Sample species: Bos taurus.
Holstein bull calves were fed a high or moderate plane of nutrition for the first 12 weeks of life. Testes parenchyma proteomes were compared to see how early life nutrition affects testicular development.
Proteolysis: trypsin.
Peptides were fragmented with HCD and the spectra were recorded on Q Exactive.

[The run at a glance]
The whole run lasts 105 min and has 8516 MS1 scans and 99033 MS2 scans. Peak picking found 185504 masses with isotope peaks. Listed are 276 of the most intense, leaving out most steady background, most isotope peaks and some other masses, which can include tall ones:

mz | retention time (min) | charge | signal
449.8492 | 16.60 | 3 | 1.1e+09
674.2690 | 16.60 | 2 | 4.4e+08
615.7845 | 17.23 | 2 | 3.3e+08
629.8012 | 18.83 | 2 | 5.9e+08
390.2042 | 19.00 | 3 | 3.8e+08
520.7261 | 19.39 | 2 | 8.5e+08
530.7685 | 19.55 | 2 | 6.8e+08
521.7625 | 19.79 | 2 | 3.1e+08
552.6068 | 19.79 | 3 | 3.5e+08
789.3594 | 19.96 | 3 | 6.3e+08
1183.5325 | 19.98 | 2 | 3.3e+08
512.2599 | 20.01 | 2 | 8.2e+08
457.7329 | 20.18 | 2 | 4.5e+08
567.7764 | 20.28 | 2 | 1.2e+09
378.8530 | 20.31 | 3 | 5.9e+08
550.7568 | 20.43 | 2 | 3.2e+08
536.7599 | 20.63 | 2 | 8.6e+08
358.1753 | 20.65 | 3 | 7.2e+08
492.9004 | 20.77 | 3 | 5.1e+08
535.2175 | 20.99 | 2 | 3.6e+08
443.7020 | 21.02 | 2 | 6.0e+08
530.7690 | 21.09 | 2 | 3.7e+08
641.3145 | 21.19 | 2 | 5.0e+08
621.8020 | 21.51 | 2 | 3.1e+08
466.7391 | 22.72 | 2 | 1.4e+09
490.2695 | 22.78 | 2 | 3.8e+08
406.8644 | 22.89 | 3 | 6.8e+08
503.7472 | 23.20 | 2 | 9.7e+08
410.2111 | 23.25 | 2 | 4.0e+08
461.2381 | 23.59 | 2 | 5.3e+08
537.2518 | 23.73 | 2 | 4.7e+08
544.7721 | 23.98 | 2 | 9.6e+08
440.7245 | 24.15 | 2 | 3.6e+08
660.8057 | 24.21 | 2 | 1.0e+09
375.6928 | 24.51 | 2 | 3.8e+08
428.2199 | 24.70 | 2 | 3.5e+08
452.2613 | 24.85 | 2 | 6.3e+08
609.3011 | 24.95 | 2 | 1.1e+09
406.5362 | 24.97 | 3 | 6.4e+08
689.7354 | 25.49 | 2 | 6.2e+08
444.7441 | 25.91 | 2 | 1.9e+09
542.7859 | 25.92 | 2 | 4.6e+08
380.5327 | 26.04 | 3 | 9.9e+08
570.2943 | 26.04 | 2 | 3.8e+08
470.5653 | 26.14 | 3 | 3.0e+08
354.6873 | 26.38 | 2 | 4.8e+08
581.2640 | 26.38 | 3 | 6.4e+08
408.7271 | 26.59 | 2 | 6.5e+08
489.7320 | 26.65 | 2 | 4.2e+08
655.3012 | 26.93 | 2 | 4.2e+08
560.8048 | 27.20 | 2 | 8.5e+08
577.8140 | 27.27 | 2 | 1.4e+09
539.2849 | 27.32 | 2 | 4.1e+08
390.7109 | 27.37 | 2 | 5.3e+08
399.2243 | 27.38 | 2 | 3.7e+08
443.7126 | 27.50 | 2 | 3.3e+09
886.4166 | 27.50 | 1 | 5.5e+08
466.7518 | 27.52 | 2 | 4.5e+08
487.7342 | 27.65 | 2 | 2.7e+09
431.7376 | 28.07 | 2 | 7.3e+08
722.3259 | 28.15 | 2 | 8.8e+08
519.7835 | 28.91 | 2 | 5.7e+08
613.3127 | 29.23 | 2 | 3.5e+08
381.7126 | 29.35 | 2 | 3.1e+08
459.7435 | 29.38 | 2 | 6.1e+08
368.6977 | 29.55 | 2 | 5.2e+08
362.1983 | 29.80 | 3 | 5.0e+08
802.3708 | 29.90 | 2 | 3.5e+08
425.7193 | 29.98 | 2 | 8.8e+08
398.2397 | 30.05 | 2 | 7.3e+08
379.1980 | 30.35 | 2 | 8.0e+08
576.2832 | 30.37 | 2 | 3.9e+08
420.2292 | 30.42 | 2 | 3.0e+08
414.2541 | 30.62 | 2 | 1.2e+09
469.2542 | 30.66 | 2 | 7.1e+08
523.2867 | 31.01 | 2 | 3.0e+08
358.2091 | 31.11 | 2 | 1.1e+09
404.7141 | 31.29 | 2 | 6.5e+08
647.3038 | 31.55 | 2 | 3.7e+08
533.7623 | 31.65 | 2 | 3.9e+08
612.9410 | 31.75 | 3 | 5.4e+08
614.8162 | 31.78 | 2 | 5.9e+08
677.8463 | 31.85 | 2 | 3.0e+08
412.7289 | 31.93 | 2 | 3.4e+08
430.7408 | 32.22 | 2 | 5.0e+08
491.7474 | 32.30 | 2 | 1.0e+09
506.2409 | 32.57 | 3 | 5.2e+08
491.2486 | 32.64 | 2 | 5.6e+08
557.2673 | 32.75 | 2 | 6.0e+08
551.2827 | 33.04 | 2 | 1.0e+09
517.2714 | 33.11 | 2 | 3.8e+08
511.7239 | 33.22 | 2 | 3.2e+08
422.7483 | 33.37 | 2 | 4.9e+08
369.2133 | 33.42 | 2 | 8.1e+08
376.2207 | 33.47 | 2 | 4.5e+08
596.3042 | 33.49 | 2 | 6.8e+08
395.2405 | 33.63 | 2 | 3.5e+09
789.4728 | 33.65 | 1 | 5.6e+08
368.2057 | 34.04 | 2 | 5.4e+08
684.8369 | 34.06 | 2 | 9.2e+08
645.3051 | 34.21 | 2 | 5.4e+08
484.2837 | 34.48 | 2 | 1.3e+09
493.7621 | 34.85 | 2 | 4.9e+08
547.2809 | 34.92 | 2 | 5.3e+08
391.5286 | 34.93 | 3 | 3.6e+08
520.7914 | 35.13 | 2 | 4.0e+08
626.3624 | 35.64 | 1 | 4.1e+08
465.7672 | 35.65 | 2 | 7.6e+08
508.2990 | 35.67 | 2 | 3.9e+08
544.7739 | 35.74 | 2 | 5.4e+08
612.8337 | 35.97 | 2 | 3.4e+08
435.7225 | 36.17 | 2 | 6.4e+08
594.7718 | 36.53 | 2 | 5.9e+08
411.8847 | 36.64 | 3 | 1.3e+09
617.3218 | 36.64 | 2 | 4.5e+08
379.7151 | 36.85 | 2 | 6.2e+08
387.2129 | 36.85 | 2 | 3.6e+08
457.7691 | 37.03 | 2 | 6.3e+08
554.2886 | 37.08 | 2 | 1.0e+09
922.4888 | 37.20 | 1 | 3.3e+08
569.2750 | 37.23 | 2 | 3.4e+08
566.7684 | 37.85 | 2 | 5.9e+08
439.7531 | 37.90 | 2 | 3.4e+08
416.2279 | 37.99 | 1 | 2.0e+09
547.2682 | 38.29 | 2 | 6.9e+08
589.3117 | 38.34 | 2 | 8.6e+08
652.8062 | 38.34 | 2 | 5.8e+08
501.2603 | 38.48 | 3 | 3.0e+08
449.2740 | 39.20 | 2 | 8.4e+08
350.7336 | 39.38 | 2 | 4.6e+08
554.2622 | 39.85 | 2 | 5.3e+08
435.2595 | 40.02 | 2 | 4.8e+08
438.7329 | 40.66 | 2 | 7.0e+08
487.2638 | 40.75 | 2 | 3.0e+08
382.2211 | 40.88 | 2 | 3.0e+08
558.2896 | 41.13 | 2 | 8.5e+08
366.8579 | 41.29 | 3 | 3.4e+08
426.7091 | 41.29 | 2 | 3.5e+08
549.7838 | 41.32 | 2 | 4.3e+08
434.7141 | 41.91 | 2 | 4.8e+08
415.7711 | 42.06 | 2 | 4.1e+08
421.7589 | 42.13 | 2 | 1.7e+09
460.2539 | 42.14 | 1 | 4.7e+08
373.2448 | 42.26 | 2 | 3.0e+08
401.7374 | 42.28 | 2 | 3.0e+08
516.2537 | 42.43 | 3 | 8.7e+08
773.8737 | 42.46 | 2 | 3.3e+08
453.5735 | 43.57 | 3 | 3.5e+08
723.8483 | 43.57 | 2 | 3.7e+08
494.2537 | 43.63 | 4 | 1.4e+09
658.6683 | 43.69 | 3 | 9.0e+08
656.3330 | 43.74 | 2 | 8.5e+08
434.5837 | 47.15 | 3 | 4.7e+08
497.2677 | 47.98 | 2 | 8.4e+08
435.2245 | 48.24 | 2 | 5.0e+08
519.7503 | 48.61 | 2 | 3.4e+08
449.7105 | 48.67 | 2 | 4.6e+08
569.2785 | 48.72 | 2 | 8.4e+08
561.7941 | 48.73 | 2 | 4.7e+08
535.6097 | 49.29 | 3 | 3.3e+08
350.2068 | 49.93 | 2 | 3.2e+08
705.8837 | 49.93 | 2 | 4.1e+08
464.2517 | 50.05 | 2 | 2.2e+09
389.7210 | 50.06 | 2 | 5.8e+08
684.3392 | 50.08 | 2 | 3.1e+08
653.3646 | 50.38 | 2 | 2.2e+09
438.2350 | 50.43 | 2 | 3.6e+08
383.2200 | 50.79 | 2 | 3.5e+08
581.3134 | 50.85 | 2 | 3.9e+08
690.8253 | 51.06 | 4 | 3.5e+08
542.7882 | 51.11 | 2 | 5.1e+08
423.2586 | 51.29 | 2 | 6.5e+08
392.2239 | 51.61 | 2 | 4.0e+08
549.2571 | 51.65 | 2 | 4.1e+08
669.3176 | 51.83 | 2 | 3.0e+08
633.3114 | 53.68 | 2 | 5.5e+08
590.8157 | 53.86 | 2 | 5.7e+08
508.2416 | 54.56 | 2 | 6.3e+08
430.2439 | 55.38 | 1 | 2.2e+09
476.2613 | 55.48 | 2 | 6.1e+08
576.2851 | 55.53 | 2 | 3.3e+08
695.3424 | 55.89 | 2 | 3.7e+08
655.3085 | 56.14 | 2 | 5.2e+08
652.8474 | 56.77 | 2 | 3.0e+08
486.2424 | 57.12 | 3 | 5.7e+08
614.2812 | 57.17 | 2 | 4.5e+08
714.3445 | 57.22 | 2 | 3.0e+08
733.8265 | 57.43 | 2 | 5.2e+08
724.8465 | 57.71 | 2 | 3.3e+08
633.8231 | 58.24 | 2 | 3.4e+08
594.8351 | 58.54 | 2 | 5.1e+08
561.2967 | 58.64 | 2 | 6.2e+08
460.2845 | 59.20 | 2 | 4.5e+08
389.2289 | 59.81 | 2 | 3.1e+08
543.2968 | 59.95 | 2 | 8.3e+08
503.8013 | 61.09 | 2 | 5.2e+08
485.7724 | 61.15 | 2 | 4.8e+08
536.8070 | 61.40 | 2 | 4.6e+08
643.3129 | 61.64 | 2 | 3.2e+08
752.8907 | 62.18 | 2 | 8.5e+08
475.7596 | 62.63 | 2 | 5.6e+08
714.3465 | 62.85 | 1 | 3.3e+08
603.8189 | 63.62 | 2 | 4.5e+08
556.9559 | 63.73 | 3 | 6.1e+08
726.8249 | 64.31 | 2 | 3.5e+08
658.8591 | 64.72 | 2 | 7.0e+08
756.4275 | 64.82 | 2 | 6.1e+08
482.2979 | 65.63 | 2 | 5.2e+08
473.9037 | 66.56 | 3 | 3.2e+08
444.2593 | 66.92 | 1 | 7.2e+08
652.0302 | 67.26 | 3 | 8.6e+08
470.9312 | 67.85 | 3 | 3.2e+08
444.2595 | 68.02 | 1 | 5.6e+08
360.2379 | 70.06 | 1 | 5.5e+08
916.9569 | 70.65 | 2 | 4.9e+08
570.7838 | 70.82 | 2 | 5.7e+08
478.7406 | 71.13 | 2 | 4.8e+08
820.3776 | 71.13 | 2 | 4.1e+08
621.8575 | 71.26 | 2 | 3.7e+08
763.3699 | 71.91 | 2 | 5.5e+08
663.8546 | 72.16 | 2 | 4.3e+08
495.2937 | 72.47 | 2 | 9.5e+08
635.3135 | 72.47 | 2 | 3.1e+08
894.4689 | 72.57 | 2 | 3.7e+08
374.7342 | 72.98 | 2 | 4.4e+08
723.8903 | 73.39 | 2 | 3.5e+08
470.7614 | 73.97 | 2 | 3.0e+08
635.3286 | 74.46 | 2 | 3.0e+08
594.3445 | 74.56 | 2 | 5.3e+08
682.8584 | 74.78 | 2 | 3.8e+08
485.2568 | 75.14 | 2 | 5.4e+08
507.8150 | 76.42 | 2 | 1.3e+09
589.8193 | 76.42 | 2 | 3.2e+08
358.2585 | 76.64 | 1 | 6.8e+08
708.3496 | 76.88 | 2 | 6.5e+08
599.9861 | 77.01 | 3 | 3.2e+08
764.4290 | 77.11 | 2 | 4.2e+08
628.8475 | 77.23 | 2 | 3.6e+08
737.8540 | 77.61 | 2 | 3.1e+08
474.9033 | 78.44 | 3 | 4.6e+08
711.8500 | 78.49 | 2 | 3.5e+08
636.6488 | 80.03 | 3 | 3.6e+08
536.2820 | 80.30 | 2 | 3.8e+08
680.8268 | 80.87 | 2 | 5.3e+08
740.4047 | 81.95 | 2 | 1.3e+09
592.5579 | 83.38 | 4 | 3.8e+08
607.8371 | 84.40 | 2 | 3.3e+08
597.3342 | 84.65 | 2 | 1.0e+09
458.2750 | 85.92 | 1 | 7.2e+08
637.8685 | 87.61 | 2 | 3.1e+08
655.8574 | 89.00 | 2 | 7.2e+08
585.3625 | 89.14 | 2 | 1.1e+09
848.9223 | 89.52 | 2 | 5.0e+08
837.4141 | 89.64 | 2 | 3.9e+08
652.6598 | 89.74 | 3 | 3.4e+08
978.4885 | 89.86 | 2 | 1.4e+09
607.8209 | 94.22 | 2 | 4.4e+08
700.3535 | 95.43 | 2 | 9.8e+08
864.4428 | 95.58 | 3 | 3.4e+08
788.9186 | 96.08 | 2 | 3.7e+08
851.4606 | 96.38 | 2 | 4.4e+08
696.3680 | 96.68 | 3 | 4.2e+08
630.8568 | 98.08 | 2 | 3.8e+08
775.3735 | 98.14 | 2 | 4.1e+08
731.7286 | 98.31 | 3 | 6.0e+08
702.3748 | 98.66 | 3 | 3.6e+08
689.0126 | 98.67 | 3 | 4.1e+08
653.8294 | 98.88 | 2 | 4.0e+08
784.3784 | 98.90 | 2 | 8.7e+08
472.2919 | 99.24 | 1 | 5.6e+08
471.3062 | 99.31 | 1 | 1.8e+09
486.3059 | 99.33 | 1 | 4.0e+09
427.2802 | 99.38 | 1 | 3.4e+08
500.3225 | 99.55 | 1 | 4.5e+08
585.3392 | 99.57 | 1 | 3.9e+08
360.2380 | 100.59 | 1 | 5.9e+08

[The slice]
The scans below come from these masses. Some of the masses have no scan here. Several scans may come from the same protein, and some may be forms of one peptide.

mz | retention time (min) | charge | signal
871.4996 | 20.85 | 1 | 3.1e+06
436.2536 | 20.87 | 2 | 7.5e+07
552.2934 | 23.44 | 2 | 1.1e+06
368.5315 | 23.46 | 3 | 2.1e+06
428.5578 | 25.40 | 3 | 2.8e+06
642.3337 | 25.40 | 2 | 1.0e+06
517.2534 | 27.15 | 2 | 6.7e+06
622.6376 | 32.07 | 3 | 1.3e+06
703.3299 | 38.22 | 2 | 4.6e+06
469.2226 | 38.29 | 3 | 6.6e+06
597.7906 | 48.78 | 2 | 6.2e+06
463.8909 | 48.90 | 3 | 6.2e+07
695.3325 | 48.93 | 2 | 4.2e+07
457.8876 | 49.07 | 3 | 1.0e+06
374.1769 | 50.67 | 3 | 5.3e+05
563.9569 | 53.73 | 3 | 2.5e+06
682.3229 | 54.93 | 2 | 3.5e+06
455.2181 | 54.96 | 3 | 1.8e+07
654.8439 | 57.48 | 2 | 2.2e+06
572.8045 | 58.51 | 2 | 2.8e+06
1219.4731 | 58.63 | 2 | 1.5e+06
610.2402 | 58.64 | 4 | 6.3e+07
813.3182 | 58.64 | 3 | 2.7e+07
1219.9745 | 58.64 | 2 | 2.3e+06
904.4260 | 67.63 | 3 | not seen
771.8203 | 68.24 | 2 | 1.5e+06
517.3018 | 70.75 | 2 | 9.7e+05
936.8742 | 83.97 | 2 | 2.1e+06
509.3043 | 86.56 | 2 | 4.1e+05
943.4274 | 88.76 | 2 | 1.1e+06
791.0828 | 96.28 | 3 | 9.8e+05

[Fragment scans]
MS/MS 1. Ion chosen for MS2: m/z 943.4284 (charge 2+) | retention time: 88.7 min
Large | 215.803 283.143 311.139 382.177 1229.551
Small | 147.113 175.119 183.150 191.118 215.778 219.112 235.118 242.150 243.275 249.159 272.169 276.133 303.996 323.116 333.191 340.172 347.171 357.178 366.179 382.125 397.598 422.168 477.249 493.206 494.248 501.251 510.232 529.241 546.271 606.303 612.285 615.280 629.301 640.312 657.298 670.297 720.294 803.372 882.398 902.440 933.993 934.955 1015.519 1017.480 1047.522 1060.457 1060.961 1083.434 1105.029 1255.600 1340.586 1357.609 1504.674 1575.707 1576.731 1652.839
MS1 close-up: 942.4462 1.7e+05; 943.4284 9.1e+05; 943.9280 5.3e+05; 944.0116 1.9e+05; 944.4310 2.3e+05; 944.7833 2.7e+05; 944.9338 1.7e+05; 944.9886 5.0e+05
Best hit: YFAFQPDDVYYC(cam)GIK (0.99)
Ions assigned: y1 147.113; FA-CO internal 191.118; FA internal 219.112; FQ internal 276.133; a2 283.143; b2 311.139; AFQ internal 347.171; FAF internal 366.179; b3 382.177; y4 477.249; a4 501.251; b4 529.241; y10 2+ 615.280; y5 640.312; b5 657.298; y11-H2O 2+ 670.297; y6 803.372; y7 902.440; y8 1017.480; y10 1229.551; y11-NH3 1340.586; y11 1357.609; y12 1504.674; y13 1575.707

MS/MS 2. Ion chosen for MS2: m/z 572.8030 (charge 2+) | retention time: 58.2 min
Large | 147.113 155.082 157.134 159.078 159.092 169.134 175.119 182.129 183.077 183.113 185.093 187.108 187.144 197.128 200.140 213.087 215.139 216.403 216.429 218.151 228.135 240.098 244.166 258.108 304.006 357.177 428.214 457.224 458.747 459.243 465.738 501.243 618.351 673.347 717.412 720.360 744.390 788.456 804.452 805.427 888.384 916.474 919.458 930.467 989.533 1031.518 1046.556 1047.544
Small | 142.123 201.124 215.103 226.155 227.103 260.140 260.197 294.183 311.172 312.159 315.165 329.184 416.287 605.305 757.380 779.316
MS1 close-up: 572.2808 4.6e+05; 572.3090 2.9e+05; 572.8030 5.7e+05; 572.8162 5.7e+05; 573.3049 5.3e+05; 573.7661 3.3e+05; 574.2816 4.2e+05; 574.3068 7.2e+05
Best hit: ITWADNSLPK (0.99)
Ions assigned: y1 147.113; W immonium 159.092; a2 187.144; b2-H2O 197.128; b2 215.139; y2-H2O 226.155; y2 244.166; NSL internal 315.165; y8-NH3 2+ 457.224; y8 2+ 465.738; y6 673.347; y7 744.390; y8 930.467; y9 1031.518

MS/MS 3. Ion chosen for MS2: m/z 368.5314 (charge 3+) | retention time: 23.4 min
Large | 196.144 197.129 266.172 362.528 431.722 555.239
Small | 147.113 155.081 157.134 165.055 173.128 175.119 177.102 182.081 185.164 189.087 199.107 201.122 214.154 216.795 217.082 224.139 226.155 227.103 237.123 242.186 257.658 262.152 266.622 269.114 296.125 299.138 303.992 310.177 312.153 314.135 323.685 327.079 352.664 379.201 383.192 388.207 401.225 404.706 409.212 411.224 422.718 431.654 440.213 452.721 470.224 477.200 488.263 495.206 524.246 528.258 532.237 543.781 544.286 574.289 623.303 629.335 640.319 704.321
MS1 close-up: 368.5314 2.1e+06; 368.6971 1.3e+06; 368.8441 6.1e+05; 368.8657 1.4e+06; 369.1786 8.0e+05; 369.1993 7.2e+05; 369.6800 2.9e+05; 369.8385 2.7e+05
Best hit: QISEDLRSR (0.99)
Ions assigned: IS-CO internal 173.128; y1 175.119; SE-CO internal 189.087; IS internal 201.122; a2 214.154; SE internal 217.082; b2-H2O 224.139; y4-NH3 2+ 257.658; y2 262.152; y4 2+ 266.172; b3-NH3 312.153; y5 2+ 323.685; parent-H2O 3+ 362.528; y6-H2O 2+ 379.201; y6 2+ 388.207; y3-NH3 401.225; y7-H2O 2+ 422.718; y7 2+ 431.722; b4-H2O 440.213; y8 2+ 488.263; b5-H2O 555.239; y5-NH3 629.335

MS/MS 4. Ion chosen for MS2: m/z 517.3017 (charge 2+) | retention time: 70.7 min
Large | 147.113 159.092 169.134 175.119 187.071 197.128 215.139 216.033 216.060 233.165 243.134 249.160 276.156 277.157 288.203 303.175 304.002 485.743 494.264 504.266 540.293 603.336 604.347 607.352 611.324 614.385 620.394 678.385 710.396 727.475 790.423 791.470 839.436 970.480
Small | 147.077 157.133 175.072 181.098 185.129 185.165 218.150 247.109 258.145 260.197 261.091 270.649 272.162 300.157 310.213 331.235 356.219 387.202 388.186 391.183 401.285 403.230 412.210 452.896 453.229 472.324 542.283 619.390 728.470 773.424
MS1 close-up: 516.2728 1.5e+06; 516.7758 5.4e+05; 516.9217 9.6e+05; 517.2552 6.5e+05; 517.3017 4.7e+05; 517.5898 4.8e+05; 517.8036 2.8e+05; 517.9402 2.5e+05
Best hit: LELALSM(ox)IK (0.99)
Ions assigned: y1 147.113; a2 215.139; b2 243.134; y2 260.197; ALS internal 272.162; b3 356.219; y4 494.264; y5 607.352; y6-CH4SO 614.385; y6 678.385; y7-CH4SO 727.475; y7 791.470
Probable second peptide in the scan: SSQYLMEVAHDLR, 3+, precursor 516.92. Ions: b2 175.072; y1 175.119; y2 288.203; y3 403.230; y4 540.293; y5 611.324; y6 710.396; y7 839.436; y8 970.480

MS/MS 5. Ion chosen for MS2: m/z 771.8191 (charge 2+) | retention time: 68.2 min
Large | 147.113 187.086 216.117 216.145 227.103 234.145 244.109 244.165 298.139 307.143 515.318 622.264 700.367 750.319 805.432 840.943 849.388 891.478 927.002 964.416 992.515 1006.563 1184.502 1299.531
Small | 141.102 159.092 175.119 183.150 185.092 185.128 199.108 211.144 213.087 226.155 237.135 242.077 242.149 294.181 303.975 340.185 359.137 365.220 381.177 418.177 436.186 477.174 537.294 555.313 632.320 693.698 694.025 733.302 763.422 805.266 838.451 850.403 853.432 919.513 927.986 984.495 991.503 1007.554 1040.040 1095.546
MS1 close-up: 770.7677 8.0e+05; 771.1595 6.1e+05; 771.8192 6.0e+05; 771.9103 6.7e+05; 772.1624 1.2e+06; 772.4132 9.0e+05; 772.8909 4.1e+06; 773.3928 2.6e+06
Best hit: GWDGYDVQWEC(cam)K (0.99)
Ions assigned: y1 147.113; W immonium 159.092; a2 216.117; b2 244.109; y2 307.143; b3 359.137; y3-H2O 418.177; y3 436.186; y4 622.264; y5-NH3 733.302; y5 750.319; y6 849.388; y7 964.416; y9 1184.502; y10 1299.531

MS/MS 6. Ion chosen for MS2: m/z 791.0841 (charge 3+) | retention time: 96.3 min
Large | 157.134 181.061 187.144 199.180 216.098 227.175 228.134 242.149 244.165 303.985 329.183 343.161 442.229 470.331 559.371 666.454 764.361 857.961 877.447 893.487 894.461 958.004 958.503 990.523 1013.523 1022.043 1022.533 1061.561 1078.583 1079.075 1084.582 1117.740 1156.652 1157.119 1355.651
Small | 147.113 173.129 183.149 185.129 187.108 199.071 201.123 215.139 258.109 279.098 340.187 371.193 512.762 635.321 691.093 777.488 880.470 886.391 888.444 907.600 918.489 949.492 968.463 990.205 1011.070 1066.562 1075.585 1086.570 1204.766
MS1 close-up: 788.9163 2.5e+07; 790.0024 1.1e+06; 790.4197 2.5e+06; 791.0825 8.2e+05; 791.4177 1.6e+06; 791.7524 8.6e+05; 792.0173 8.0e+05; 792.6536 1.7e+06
Best hit: SQLQEAPLEWKALLEMQQTK (0.99)
Ions assigned: y1 147.113; b2-NH3 199.071; b2 216.098; b3 329.183; PLE internal 340.187; LQE internal 371.193; LQEA internal 442.229; y5 635.321; y6 764.361; y14 2+ 857.961; y7 877.447; y15 2+ 893.487; y16-NH3 2+ 949.492; y16 2+ 958.004; y16 2+ iso1 958.503; y8 990.523; y17-NH3 2+ 1013.523; y17 2+ 1022.043; y9 1061.561; y18 2+ 1078.583

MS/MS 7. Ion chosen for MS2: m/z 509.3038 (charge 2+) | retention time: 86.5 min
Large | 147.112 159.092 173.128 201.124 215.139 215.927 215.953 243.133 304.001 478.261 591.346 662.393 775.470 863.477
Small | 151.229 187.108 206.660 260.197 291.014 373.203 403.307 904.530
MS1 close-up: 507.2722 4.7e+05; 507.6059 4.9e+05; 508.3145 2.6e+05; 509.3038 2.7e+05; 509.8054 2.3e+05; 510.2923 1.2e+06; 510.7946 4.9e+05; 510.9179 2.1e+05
Compared with scan 4, the neutral mass is about 16.00 Da lighter. Recurring here: that scan's b2, y1 and y2. Shifted by that mass: that scan's y4 to 478.261, y5 to 591.346, y6 to 662.393, y7 to 775.470.
Best hit: LELALSMIK (0.99)
Ions assigned: y1 147.112; a2 215.139; b2 243.133; y2 260.197; y4 478.261; y5 591.346; y6 662.393; y7 775.470; y8 904.530

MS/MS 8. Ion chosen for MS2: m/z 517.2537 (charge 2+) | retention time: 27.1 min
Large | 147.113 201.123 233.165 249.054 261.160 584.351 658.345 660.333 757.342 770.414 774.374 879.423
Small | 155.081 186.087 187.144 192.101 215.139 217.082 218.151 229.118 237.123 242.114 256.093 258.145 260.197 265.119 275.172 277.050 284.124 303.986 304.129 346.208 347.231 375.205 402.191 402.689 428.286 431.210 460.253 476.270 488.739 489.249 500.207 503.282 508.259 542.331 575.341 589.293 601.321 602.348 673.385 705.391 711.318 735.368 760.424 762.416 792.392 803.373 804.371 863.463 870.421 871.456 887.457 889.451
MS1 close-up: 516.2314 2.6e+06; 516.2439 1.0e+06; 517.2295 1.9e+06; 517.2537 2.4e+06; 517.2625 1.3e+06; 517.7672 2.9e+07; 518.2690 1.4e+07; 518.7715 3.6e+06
Best hit: GPSGC(cam)VESLK (0.99)
Ions assigned: y1 147.113; b2 155.081; b3 242.114; y2 260.197; y3 347.231; y8-H2O 2+ 431.210; y4 476.270; y9 2+ 488.739; y5 575.341; y6 735.368; y7-H2O 774.374; y7 792.392; y8 879.423
Probable second peptide in the scan: FLNAENAQK, 2+, precursor 517.77. Ions: b2 261.160; y2 275.172; y3 346.208; b3 375.205; y4 460.253; y5 589.293; y6 660.333; y8 887.457

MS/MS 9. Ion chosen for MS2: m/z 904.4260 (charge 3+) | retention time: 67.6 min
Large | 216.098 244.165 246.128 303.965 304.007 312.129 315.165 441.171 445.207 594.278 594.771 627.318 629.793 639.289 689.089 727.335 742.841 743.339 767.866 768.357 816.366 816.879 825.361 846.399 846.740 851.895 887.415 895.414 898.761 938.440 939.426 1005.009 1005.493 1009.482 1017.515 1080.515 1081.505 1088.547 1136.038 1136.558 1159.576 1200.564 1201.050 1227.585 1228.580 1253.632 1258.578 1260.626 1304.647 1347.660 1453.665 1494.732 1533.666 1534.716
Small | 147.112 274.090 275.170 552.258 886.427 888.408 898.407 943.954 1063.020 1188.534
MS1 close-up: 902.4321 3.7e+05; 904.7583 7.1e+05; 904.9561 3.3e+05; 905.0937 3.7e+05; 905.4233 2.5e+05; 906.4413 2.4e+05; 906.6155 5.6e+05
Best hit: SSHEFDGRTGLAPEFAALGESGSSSSK (0.99)
Ions assigned: y1 147.112; b3 312.129; b4 441.171; APEF internal 445.207; y6 552.258; b11 2+ 594.278; b12 2+ 629.793; y7 639.289; y15 2+ 727.335; b14 2+ 742.841; b14 2+ iso1 743.339; b15 2+ 816.366; y9 825.361; y25 3+ 846.399; y25 3+ iso1 846.740; b16 2+ 851.895; b17 2+ 887.415; parent-H2O 3+ 898.407; parent-NH3 3+ 898.761; y10 938.440; b18 2+ 943.954; y21 2+ 1005.009; y11 1009.482; y12 1080.515; y23 2+ 1136.038; y24 2+ 1200.564; y13 1227.585; y13 iso1 1228.580; b12 1258.578; y15 1453.665

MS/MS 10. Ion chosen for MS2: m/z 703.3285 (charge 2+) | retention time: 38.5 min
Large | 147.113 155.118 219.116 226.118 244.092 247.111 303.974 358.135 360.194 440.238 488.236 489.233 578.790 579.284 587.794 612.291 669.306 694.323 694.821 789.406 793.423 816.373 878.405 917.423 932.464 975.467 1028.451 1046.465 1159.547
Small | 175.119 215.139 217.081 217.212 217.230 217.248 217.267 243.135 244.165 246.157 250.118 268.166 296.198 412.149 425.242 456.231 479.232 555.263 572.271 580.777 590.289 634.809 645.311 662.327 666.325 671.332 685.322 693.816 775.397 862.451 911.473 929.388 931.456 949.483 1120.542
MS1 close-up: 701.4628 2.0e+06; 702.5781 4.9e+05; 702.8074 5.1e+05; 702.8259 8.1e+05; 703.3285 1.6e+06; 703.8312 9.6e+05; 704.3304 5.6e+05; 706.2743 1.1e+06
Best hit: M(ox)VLETFGGDGHAR (0.99)
Ions assigned: y1 175.119; LE-CO internal 215.139; a2 219.116; LE internal 243.135; y2 246.157; b2 247.111; b3-CH4SO 296.198; b3 360.194; b4-CH4SO 425.242; y4 440.238; b4 489.233; y5 555.263; b5-H2O 572.271; b5 590.289; y6 612.291; y7 669.306; parent-CH4SO 2+ 671.332; parent-H2O 2+ 694.323; parent-NH3 2+ 694.821; y8 816.373; y9 917.423; y10-H2O 1028.451; y10 1046.465; y11 1159.547

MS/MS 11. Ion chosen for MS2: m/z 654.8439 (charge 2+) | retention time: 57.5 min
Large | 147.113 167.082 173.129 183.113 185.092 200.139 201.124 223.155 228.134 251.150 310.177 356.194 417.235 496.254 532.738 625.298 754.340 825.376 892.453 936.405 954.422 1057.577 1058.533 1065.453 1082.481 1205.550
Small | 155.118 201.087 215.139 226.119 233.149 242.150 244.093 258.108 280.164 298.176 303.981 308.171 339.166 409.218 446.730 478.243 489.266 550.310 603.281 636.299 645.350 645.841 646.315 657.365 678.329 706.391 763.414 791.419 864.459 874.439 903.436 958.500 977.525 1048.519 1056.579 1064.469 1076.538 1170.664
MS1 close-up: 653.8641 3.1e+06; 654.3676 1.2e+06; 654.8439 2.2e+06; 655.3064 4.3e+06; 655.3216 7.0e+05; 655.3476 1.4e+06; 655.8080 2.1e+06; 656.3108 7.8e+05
Best hit: GIHTSPLGEPSLT (0.99)
Ions assigned: y2-H2O 215.139; y2 233.149; SPL-H2O internal 280.164; SPL internal 298.176; b3 308.171; b4 409.218; y4 417.235; b9 2+ 446.730; b5-H2O 478.243; b5 496.254; parent-H2O 2+ 645.841; b7 706.391; b8 763.414; a9 864.459; b9-H2O 874.439; b9 892.453; b11-H2O 1058.533; b11 1076.538

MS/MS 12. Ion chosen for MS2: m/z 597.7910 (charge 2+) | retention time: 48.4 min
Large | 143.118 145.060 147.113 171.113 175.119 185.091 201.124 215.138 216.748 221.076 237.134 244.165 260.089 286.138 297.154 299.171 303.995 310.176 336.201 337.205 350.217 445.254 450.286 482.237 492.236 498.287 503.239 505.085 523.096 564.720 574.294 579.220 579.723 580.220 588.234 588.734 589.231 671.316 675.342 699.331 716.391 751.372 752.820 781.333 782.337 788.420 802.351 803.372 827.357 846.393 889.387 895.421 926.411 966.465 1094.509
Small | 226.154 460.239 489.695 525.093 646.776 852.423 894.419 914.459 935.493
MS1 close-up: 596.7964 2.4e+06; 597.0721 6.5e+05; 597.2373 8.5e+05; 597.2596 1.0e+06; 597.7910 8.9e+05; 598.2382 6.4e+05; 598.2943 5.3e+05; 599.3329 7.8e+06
Best hit: SGDFLTEGGGVR (0.99)
Ions assigned: b2 145.060; y1 175.119; b3 260.089; y5 445.254; y6 574.294; y7 675.342; y8 788.420; y9 935.493

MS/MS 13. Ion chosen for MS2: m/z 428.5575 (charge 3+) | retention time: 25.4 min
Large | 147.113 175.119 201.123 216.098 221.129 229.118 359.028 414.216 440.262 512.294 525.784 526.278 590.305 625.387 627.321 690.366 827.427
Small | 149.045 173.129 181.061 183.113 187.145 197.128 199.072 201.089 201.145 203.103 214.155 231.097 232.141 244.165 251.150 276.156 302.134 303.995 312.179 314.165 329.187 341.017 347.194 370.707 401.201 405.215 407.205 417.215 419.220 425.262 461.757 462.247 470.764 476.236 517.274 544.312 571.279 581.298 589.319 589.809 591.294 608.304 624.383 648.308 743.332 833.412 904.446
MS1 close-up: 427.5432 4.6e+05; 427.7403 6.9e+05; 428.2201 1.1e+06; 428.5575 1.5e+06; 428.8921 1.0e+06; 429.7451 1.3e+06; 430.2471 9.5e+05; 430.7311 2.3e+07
Best hit: SQQLHTLEAEK (0.99)
Ions assigned: y1 147.113; b2-NH3 199.072; b2 216.098; y2 276.156; y3 347.194; y7-H2O 2+ 405.215; y7 2+ 414.216; y8-H2O 2+ 461.757; y8-NH3 2+ 462.247; y4 476.236; y9-H2O 2+ 525.784; y9-NH3 2+ 526.278; y5 589.319; y10-H2O 2+ 589.809; y10-NH3 2+ 590.305; y6 690.366; y7 827.427

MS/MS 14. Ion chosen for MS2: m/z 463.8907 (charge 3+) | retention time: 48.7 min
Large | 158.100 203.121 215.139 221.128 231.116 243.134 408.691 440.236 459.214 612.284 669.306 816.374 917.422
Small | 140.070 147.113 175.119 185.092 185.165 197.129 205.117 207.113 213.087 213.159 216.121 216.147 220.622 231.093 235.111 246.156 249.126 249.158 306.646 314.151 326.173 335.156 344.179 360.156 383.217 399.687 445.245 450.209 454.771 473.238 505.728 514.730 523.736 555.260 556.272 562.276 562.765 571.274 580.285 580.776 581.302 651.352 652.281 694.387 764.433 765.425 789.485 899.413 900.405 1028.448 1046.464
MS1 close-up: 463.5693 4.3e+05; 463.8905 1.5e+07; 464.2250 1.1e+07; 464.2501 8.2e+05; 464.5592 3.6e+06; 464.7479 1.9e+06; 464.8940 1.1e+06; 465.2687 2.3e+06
Relative to scan 10, this peptide measures about 15.99 Da lighter. Recurring here: scan 10's y2, y4, y5, y6, y7, y8, y9 and y10. Shifted by that mass: that scan's b2 to 231.116, b4 to 473.238.
Best hit: MVLETFGGDGHAR (0.99)
Ions assigned: y1 175.119; VL-CO internal 185.165; a2 203.121; VL internal 213.159; LE-CO internal 215.139; y4 2+ 220.622; b2 231.116; LE internal 243.134; y2 246.156; y6 2+ 306.646; LET-H2O internal 326.173; y7 2+ 335.156; LET internal 344.179; y3 383.217; y8-H2O 2+ 399.687; y8 2+ 408.691; y4 440.236; a4 445.245; y9-H2O 2+ 450.209; y9 2+ 459.214; b4 473.238; y10-H2O 2+ 514.730; y10 2+ 523.736; y5 555.260; y11-H2O 2+ 571.274; y6 612.284; y7-NH3 652.281; y7 669.306; y8 816.374; y9-H2O 899.413; y9 917.422; y10-H2O 1028.448; y10 1046.464

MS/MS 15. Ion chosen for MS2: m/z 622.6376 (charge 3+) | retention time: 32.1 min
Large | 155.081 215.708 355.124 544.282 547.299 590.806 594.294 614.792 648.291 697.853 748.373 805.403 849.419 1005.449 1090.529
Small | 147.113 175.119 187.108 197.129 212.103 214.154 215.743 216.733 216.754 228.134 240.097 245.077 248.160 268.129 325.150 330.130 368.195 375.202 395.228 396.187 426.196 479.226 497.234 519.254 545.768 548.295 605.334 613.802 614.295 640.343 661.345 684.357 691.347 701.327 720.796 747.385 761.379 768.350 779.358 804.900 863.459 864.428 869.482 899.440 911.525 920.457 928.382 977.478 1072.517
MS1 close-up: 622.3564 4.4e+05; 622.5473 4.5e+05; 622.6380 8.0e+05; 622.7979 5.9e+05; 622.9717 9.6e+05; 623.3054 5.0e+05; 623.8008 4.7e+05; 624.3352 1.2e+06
Best hit: EQDVDVSSHSHTINGLK (0.99)
Ions assigned: y1 147.113; b2-H2O 240.097; b3-H2O 355.124; y11 2+ 590.806; y12 2+ 640.343; y13 2+ 697.853; y14 2+ 747.385; y15 2+ 804.900; y15 2+ iso1 805.403; y8 869.482

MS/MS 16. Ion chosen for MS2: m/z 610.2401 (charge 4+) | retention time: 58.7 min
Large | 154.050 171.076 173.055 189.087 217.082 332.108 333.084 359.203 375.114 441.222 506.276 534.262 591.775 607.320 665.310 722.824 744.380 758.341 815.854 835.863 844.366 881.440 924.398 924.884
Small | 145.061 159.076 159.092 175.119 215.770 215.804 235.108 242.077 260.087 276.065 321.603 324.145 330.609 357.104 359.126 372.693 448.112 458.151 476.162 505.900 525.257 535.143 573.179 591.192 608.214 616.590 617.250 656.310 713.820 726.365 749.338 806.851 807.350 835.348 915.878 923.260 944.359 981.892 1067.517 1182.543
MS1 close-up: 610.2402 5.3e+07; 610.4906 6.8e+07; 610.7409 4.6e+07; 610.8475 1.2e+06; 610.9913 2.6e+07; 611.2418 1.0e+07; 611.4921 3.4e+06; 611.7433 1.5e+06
Best hit: SEDGSDC(cam)GDADFDWHHTFPSR (0.99)
Ions assigned: GS internal 145.061; W immonium 159.092; DG internal 173.055; y1 175.119; a2 189.087; b2 217.082; DGS-H2O internal 242.077; DGS internal 260.087; DC(cam) internal 276.065; WH internal 324.145; b3 332.108; DC(cam)G internal 333.084; y3 359.203; y6 2+ 372.693; DGSD internal 375.114; y7 2+ 441.222; DC(cam)GD internal 448.112; b5-H2O 458.151; b5 476.162; y12 3+ 505.900; y4 506.276; y8-H2O 2+ 525.257; y8 2+ 534.262; b6-H2O 573.179; b6 591.192; y9 2+ 591.775; y5 607.320; y15 3+ 616.590; y10-H2O 2+ 656.310; y10 2+ 665.310; y11-H2O 2+ 713.820; y11 2+ 722.824; y6-H2O 726.365; y6 744.380; y12-H2O 2+ 749.338; y12 2+ 758.341; y13-H2O 2+ 806.851; y13-NH3 2+ 807.350; y13 2+ 815.854; y14 2+ 844.366; y7 881.440; b9 923.260; y16 2+ 981.892; y8 1067.517; y9 1182.543

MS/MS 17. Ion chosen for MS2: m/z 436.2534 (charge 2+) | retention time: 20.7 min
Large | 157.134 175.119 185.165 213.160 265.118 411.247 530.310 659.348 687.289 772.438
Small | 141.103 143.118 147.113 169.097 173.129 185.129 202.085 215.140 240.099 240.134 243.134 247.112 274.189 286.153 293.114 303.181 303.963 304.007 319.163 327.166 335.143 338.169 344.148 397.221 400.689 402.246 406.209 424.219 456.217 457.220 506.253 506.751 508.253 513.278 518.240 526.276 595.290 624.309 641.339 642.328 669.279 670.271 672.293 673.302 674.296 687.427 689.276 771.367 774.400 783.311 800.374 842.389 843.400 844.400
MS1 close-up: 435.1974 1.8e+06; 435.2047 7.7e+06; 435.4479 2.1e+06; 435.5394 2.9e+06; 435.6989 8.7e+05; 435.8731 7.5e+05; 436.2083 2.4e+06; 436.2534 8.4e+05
Best hit: VIEQVQR (0.99)
Ions assigned: y1 175.119; a2 185.165; b2 213.160; y2-NH3 286.153; y2 303.181; y3 402.246; y4-NH3 513.278; y4 530.310; y5-H2O 641.339; y5-NH3 642.328; y5 659.348; y6 772.438

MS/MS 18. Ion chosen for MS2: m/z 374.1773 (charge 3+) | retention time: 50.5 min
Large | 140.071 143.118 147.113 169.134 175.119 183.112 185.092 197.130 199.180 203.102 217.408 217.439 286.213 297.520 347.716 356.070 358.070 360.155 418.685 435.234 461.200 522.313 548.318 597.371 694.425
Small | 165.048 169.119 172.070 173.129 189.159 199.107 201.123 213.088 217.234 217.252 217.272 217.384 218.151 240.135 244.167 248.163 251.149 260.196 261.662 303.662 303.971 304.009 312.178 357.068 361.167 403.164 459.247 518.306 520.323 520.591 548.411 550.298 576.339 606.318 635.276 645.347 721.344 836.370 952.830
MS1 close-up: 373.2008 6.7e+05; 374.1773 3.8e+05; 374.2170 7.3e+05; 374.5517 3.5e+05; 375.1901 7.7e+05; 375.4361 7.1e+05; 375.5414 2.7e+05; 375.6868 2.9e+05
Best hit: GNLDDFFHR (0.90)
Ions assigned: b2 172.070; y1 175.119; y4 2+ 303.662; y2 312.178; y6 2+ 418.685; y3 459.247; y4 606.318; y5 721.344; y6 836.370

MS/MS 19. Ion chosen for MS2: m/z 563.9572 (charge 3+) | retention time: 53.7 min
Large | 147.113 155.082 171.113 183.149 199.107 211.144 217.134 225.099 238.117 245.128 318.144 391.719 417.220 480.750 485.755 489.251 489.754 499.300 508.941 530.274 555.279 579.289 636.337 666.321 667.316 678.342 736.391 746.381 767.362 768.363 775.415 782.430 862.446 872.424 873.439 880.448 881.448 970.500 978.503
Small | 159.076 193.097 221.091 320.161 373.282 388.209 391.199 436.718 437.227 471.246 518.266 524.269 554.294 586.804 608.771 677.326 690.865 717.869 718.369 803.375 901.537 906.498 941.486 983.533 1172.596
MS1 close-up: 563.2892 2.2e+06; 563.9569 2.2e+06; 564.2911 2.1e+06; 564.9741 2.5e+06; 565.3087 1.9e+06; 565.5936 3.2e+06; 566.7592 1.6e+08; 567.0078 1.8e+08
Best hit: TPGYVTTPHTM(ox)DLLK (0.99)
Ions assigned: y1 147.113; a2 171.113; b2 199.107; b3-H2O 238.117; PGY internal 318.144; GYV internal 320.161; y3 373.282; y7 2+ 437.227; y8 2+ 485.755; b5 518.266; y14 3+ 530.274; y10 2+ 586.804; y11 2+ 636.337; y12 2+ 717.869; y12 2+ iso1 718.369; y6 736.391; y13 2+ 746.381; y8 970.500; y10 1172.596

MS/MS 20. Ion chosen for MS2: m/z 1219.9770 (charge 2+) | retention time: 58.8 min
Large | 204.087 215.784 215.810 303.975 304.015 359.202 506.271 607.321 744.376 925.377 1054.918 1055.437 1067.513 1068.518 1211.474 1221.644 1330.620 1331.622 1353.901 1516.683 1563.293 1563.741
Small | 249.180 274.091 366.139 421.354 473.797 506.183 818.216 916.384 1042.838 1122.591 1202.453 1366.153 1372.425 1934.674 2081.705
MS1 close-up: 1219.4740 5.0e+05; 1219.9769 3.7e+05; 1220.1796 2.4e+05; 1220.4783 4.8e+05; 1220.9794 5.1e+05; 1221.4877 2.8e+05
Best hit: SEDGSDC(cam)GDADFDWHHTFPSR via the M+1 peak (0.90)
Ions assigned: y3 359.202; y4 506.271; y5 607.321; y6 744.376; y8 1067.513; y8 iso1 1068.518

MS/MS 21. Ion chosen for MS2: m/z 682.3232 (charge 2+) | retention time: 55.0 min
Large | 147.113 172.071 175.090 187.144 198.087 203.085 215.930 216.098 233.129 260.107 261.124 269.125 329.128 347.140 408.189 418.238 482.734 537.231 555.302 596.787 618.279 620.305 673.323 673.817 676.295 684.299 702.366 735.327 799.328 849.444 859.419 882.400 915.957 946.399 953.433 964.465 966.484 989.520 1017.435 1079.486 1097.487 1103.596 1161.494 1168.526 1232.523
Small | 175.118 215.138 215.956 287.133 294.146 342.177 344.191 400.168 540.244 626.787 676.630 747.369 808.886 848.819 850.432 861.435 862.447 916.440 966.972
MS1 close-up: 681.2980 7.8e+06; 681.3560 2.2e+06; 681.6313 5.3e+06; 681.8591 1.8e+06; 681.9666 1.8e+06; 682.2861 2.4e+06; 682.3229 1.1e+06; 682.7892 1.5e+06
Against scan 18, the neutral mass is about 243.12 Da heavier. The peaks in common include scan 18's b2. Moved by the same mass: scan 18's y1 to 418.238 (y3 here), y2 to 555.302 (y4 here), y3 to 702.366 (y5 here), y4 to 849.444 (y6 here), y5 to 964.465 (y7 here).
Best hit: GNLDDFFHRDK (0.99)
Ions assigned: y1 147.113; b2 172.071; y3 418.238; y7 2+ 482.734; y8 2+ 540.244; y4 555.302; y9 2+ 596.787; parent-H2O 2+ 673.323; parent-NH3 2+ 673.817; y5 702.366; y6 849.444; b8 946.399; y7 964.465; y8 1079.486
Probable second peptide in the scan: MAGSAFDFENM(ox)K, 2+, precursor 682.29. Ions: b2 203.085; b3 260.107; y2 294.146; b4 347.140; y3 408.189; y4 537.231; y5 684.299; y6 799.328; y8 1017.435; y11 1232.523

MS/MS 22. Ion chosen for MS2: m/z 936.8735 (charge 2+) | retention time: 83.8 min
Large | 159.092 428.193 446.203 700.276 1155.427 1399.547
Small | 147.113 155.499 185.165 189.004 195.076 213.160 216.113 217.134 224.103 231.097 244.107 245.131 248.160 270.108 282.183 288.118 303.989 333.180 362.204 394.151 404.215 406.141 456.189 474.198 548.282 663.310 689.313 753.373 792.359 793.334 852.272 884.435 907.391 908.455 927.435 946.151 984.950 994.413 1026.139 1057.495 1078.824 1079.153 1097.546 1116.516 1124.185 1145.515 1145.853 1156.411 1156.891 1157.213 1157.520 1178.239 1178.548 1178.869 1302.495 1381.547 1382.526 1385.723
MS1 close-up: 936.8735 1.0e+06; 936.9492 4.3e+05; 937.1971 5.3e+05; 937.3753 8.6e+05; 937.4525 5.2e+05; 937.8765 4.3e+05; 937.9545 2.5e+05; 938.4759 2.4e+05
Best hit: none found

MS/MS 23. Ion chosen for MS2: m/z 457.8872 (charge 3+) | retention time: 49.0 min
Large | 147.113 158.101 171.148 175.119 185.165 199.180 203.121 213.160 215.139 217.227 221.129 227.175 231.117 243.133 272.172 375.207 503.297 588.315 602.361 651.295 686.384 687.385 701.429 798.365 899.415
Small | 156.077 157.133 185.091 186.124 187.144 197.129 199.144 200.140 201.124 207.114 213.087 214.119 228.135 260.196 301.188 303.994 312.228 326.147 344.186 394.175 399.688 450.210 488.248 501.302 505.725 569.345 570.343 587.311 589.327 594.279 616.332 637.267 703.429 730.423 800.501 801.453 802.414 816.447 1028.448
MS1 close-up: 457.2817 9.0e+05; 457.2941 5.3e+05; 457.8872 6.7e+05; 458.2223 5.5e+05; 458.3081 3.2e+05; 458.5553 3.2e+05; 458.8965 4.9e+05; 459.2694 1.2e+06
Against scan 14, the neutral mass is about 18.01 Da lighter. Recurring here: that scan's b2 and y1. Moved by the same mass, divided by the ion's charge: that scan's y6 to 594.279, y7 to 651.295, y7 2+ to 326.147, y8 to 798.365, y8 2+ to 399.688.
Best hit: MVLETFGGD(-h2o)GHAR (0.80); or other (0.20)
Ions assigned: y1 175.119; a2 203.121; b2 231.117; y7 2+ 326.147; y8 2+ 399.688; y9 2+ 450.210; y10-H2O 2+ 505.725; y6 594.279; y7 651.295; y8 798.365; y9 899.415; y10 1028.448

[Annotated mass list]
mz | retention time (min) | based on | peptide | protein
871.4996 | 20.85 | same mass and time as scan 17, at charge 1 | VIEQVQR | FGA
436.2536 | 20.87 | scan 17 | VIEQVQR | FGA
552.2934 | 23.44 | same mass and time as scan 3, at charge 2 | QISEDLRSR | FGA
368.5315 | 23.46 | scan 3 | QISEDLRSR | FGA
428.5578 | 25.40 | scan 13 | SQQLHTLEAEK | PDE4DIP
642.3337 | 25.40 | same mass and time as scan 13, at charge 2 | SQQLHTLEAEK | PDE4DIP
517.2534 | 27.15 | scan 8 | GPSGC(cam)VESLK | QARS1
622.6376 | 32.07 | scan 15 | EQDVDVSSHSHTINGLK | NEO1
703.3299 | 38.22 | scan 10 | M(ox)VLETFGGDGHAR | FGA
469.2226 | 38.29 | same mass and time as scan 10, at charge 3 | M(ox)VLETFGGDGHAR | FGA
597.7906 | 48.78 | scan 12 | SGDFLTEGGGVR | FGA
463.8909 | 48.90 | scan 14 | MVLETFGGDGHAR | FGA
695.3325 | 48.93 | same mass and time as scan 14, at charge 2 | MVLETFGGDGHAR | FGA
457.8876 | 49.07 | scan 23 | MVLETFGGD(-h2o)GHAR (uncertain) | FGA, if the peptide is right
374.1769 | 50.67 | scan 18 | GNLDDFFHR | FGA
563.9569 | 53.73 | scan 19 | TPGYVTTPHTM(ox)DLLK | QARS1
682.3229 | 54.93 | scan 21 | GNLDDFFHRDK | FGA
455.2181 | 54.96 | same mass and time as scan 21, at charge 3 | GNLDDFFHRDK | FGA
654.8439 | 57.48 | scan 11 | GIHTSPLGEPSLT | FGA
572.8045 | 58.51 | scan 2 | ITWADNSLPK | NEO1
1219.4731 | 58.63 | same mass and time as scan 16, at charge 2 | SEDGSDC(cam)GDADFDWHHTFPSR | FGA
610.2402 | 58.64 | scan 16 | SEDGSDC(cam)GDADFDWHHTFPSR | FGA
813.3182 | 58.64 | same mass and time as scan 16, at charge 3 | SEDGSDC(cam)GDADFDWHHTFPSR | FGA
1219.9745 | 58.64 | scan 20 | SEDGSDC(cam)GDADFDWHHTFPSR via the M+1 peak | FGA
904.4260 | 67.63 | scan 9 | SSHEFDGRTGLAPEFAALGESGSSSSK | FGA
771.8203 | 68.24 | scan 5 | GWDGYDVQWEC(cam)K | SARAF
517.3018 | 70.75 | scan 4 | LELALSM(ox)IK | PDE4DIP
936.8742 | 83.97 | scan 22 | unlabelled | -
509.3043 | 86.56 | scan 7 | LELALSMIK | PDE4DIP
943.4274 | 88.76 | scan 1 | YFAFQPDDVYYC(cam)GIK | ITM2B
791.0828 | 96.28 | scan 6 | SQLQEAPLEWKALLEMQQTK | FGA

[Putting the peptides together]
- Scans 2 and 15: 2 peptides of Neogenin (NEO1, F1MNL4). These scans cover residues 583-599 and 871-880 of its 1460 residues.
- Scans 3, 6, 9, 10, 11, 12, 14, 16, 17, 18, 20 and 21: 10 peptides of Fibrinogen alpha chain (FGA, P02672). These scans cover residues 27-38, 132-140, 148-154, 242-274, 479-510, 517-543 and 602-614 of its 615 residues. Scan 23 may belong here too.
- Scans 4, 7 and 13: 2 peptides of Cardiomyopathy-associated protein 2 (PDE4DIP, A6QNS7). These scans cover residues 287-295 and 577-587 of its 1116 residues.
- Scans 8 and 19: 2 peptides of Glutamine--tRNA ligase (QARS1, Q3MHH4). These scans cover residues 240-254 and 653-662 of its 775 residues.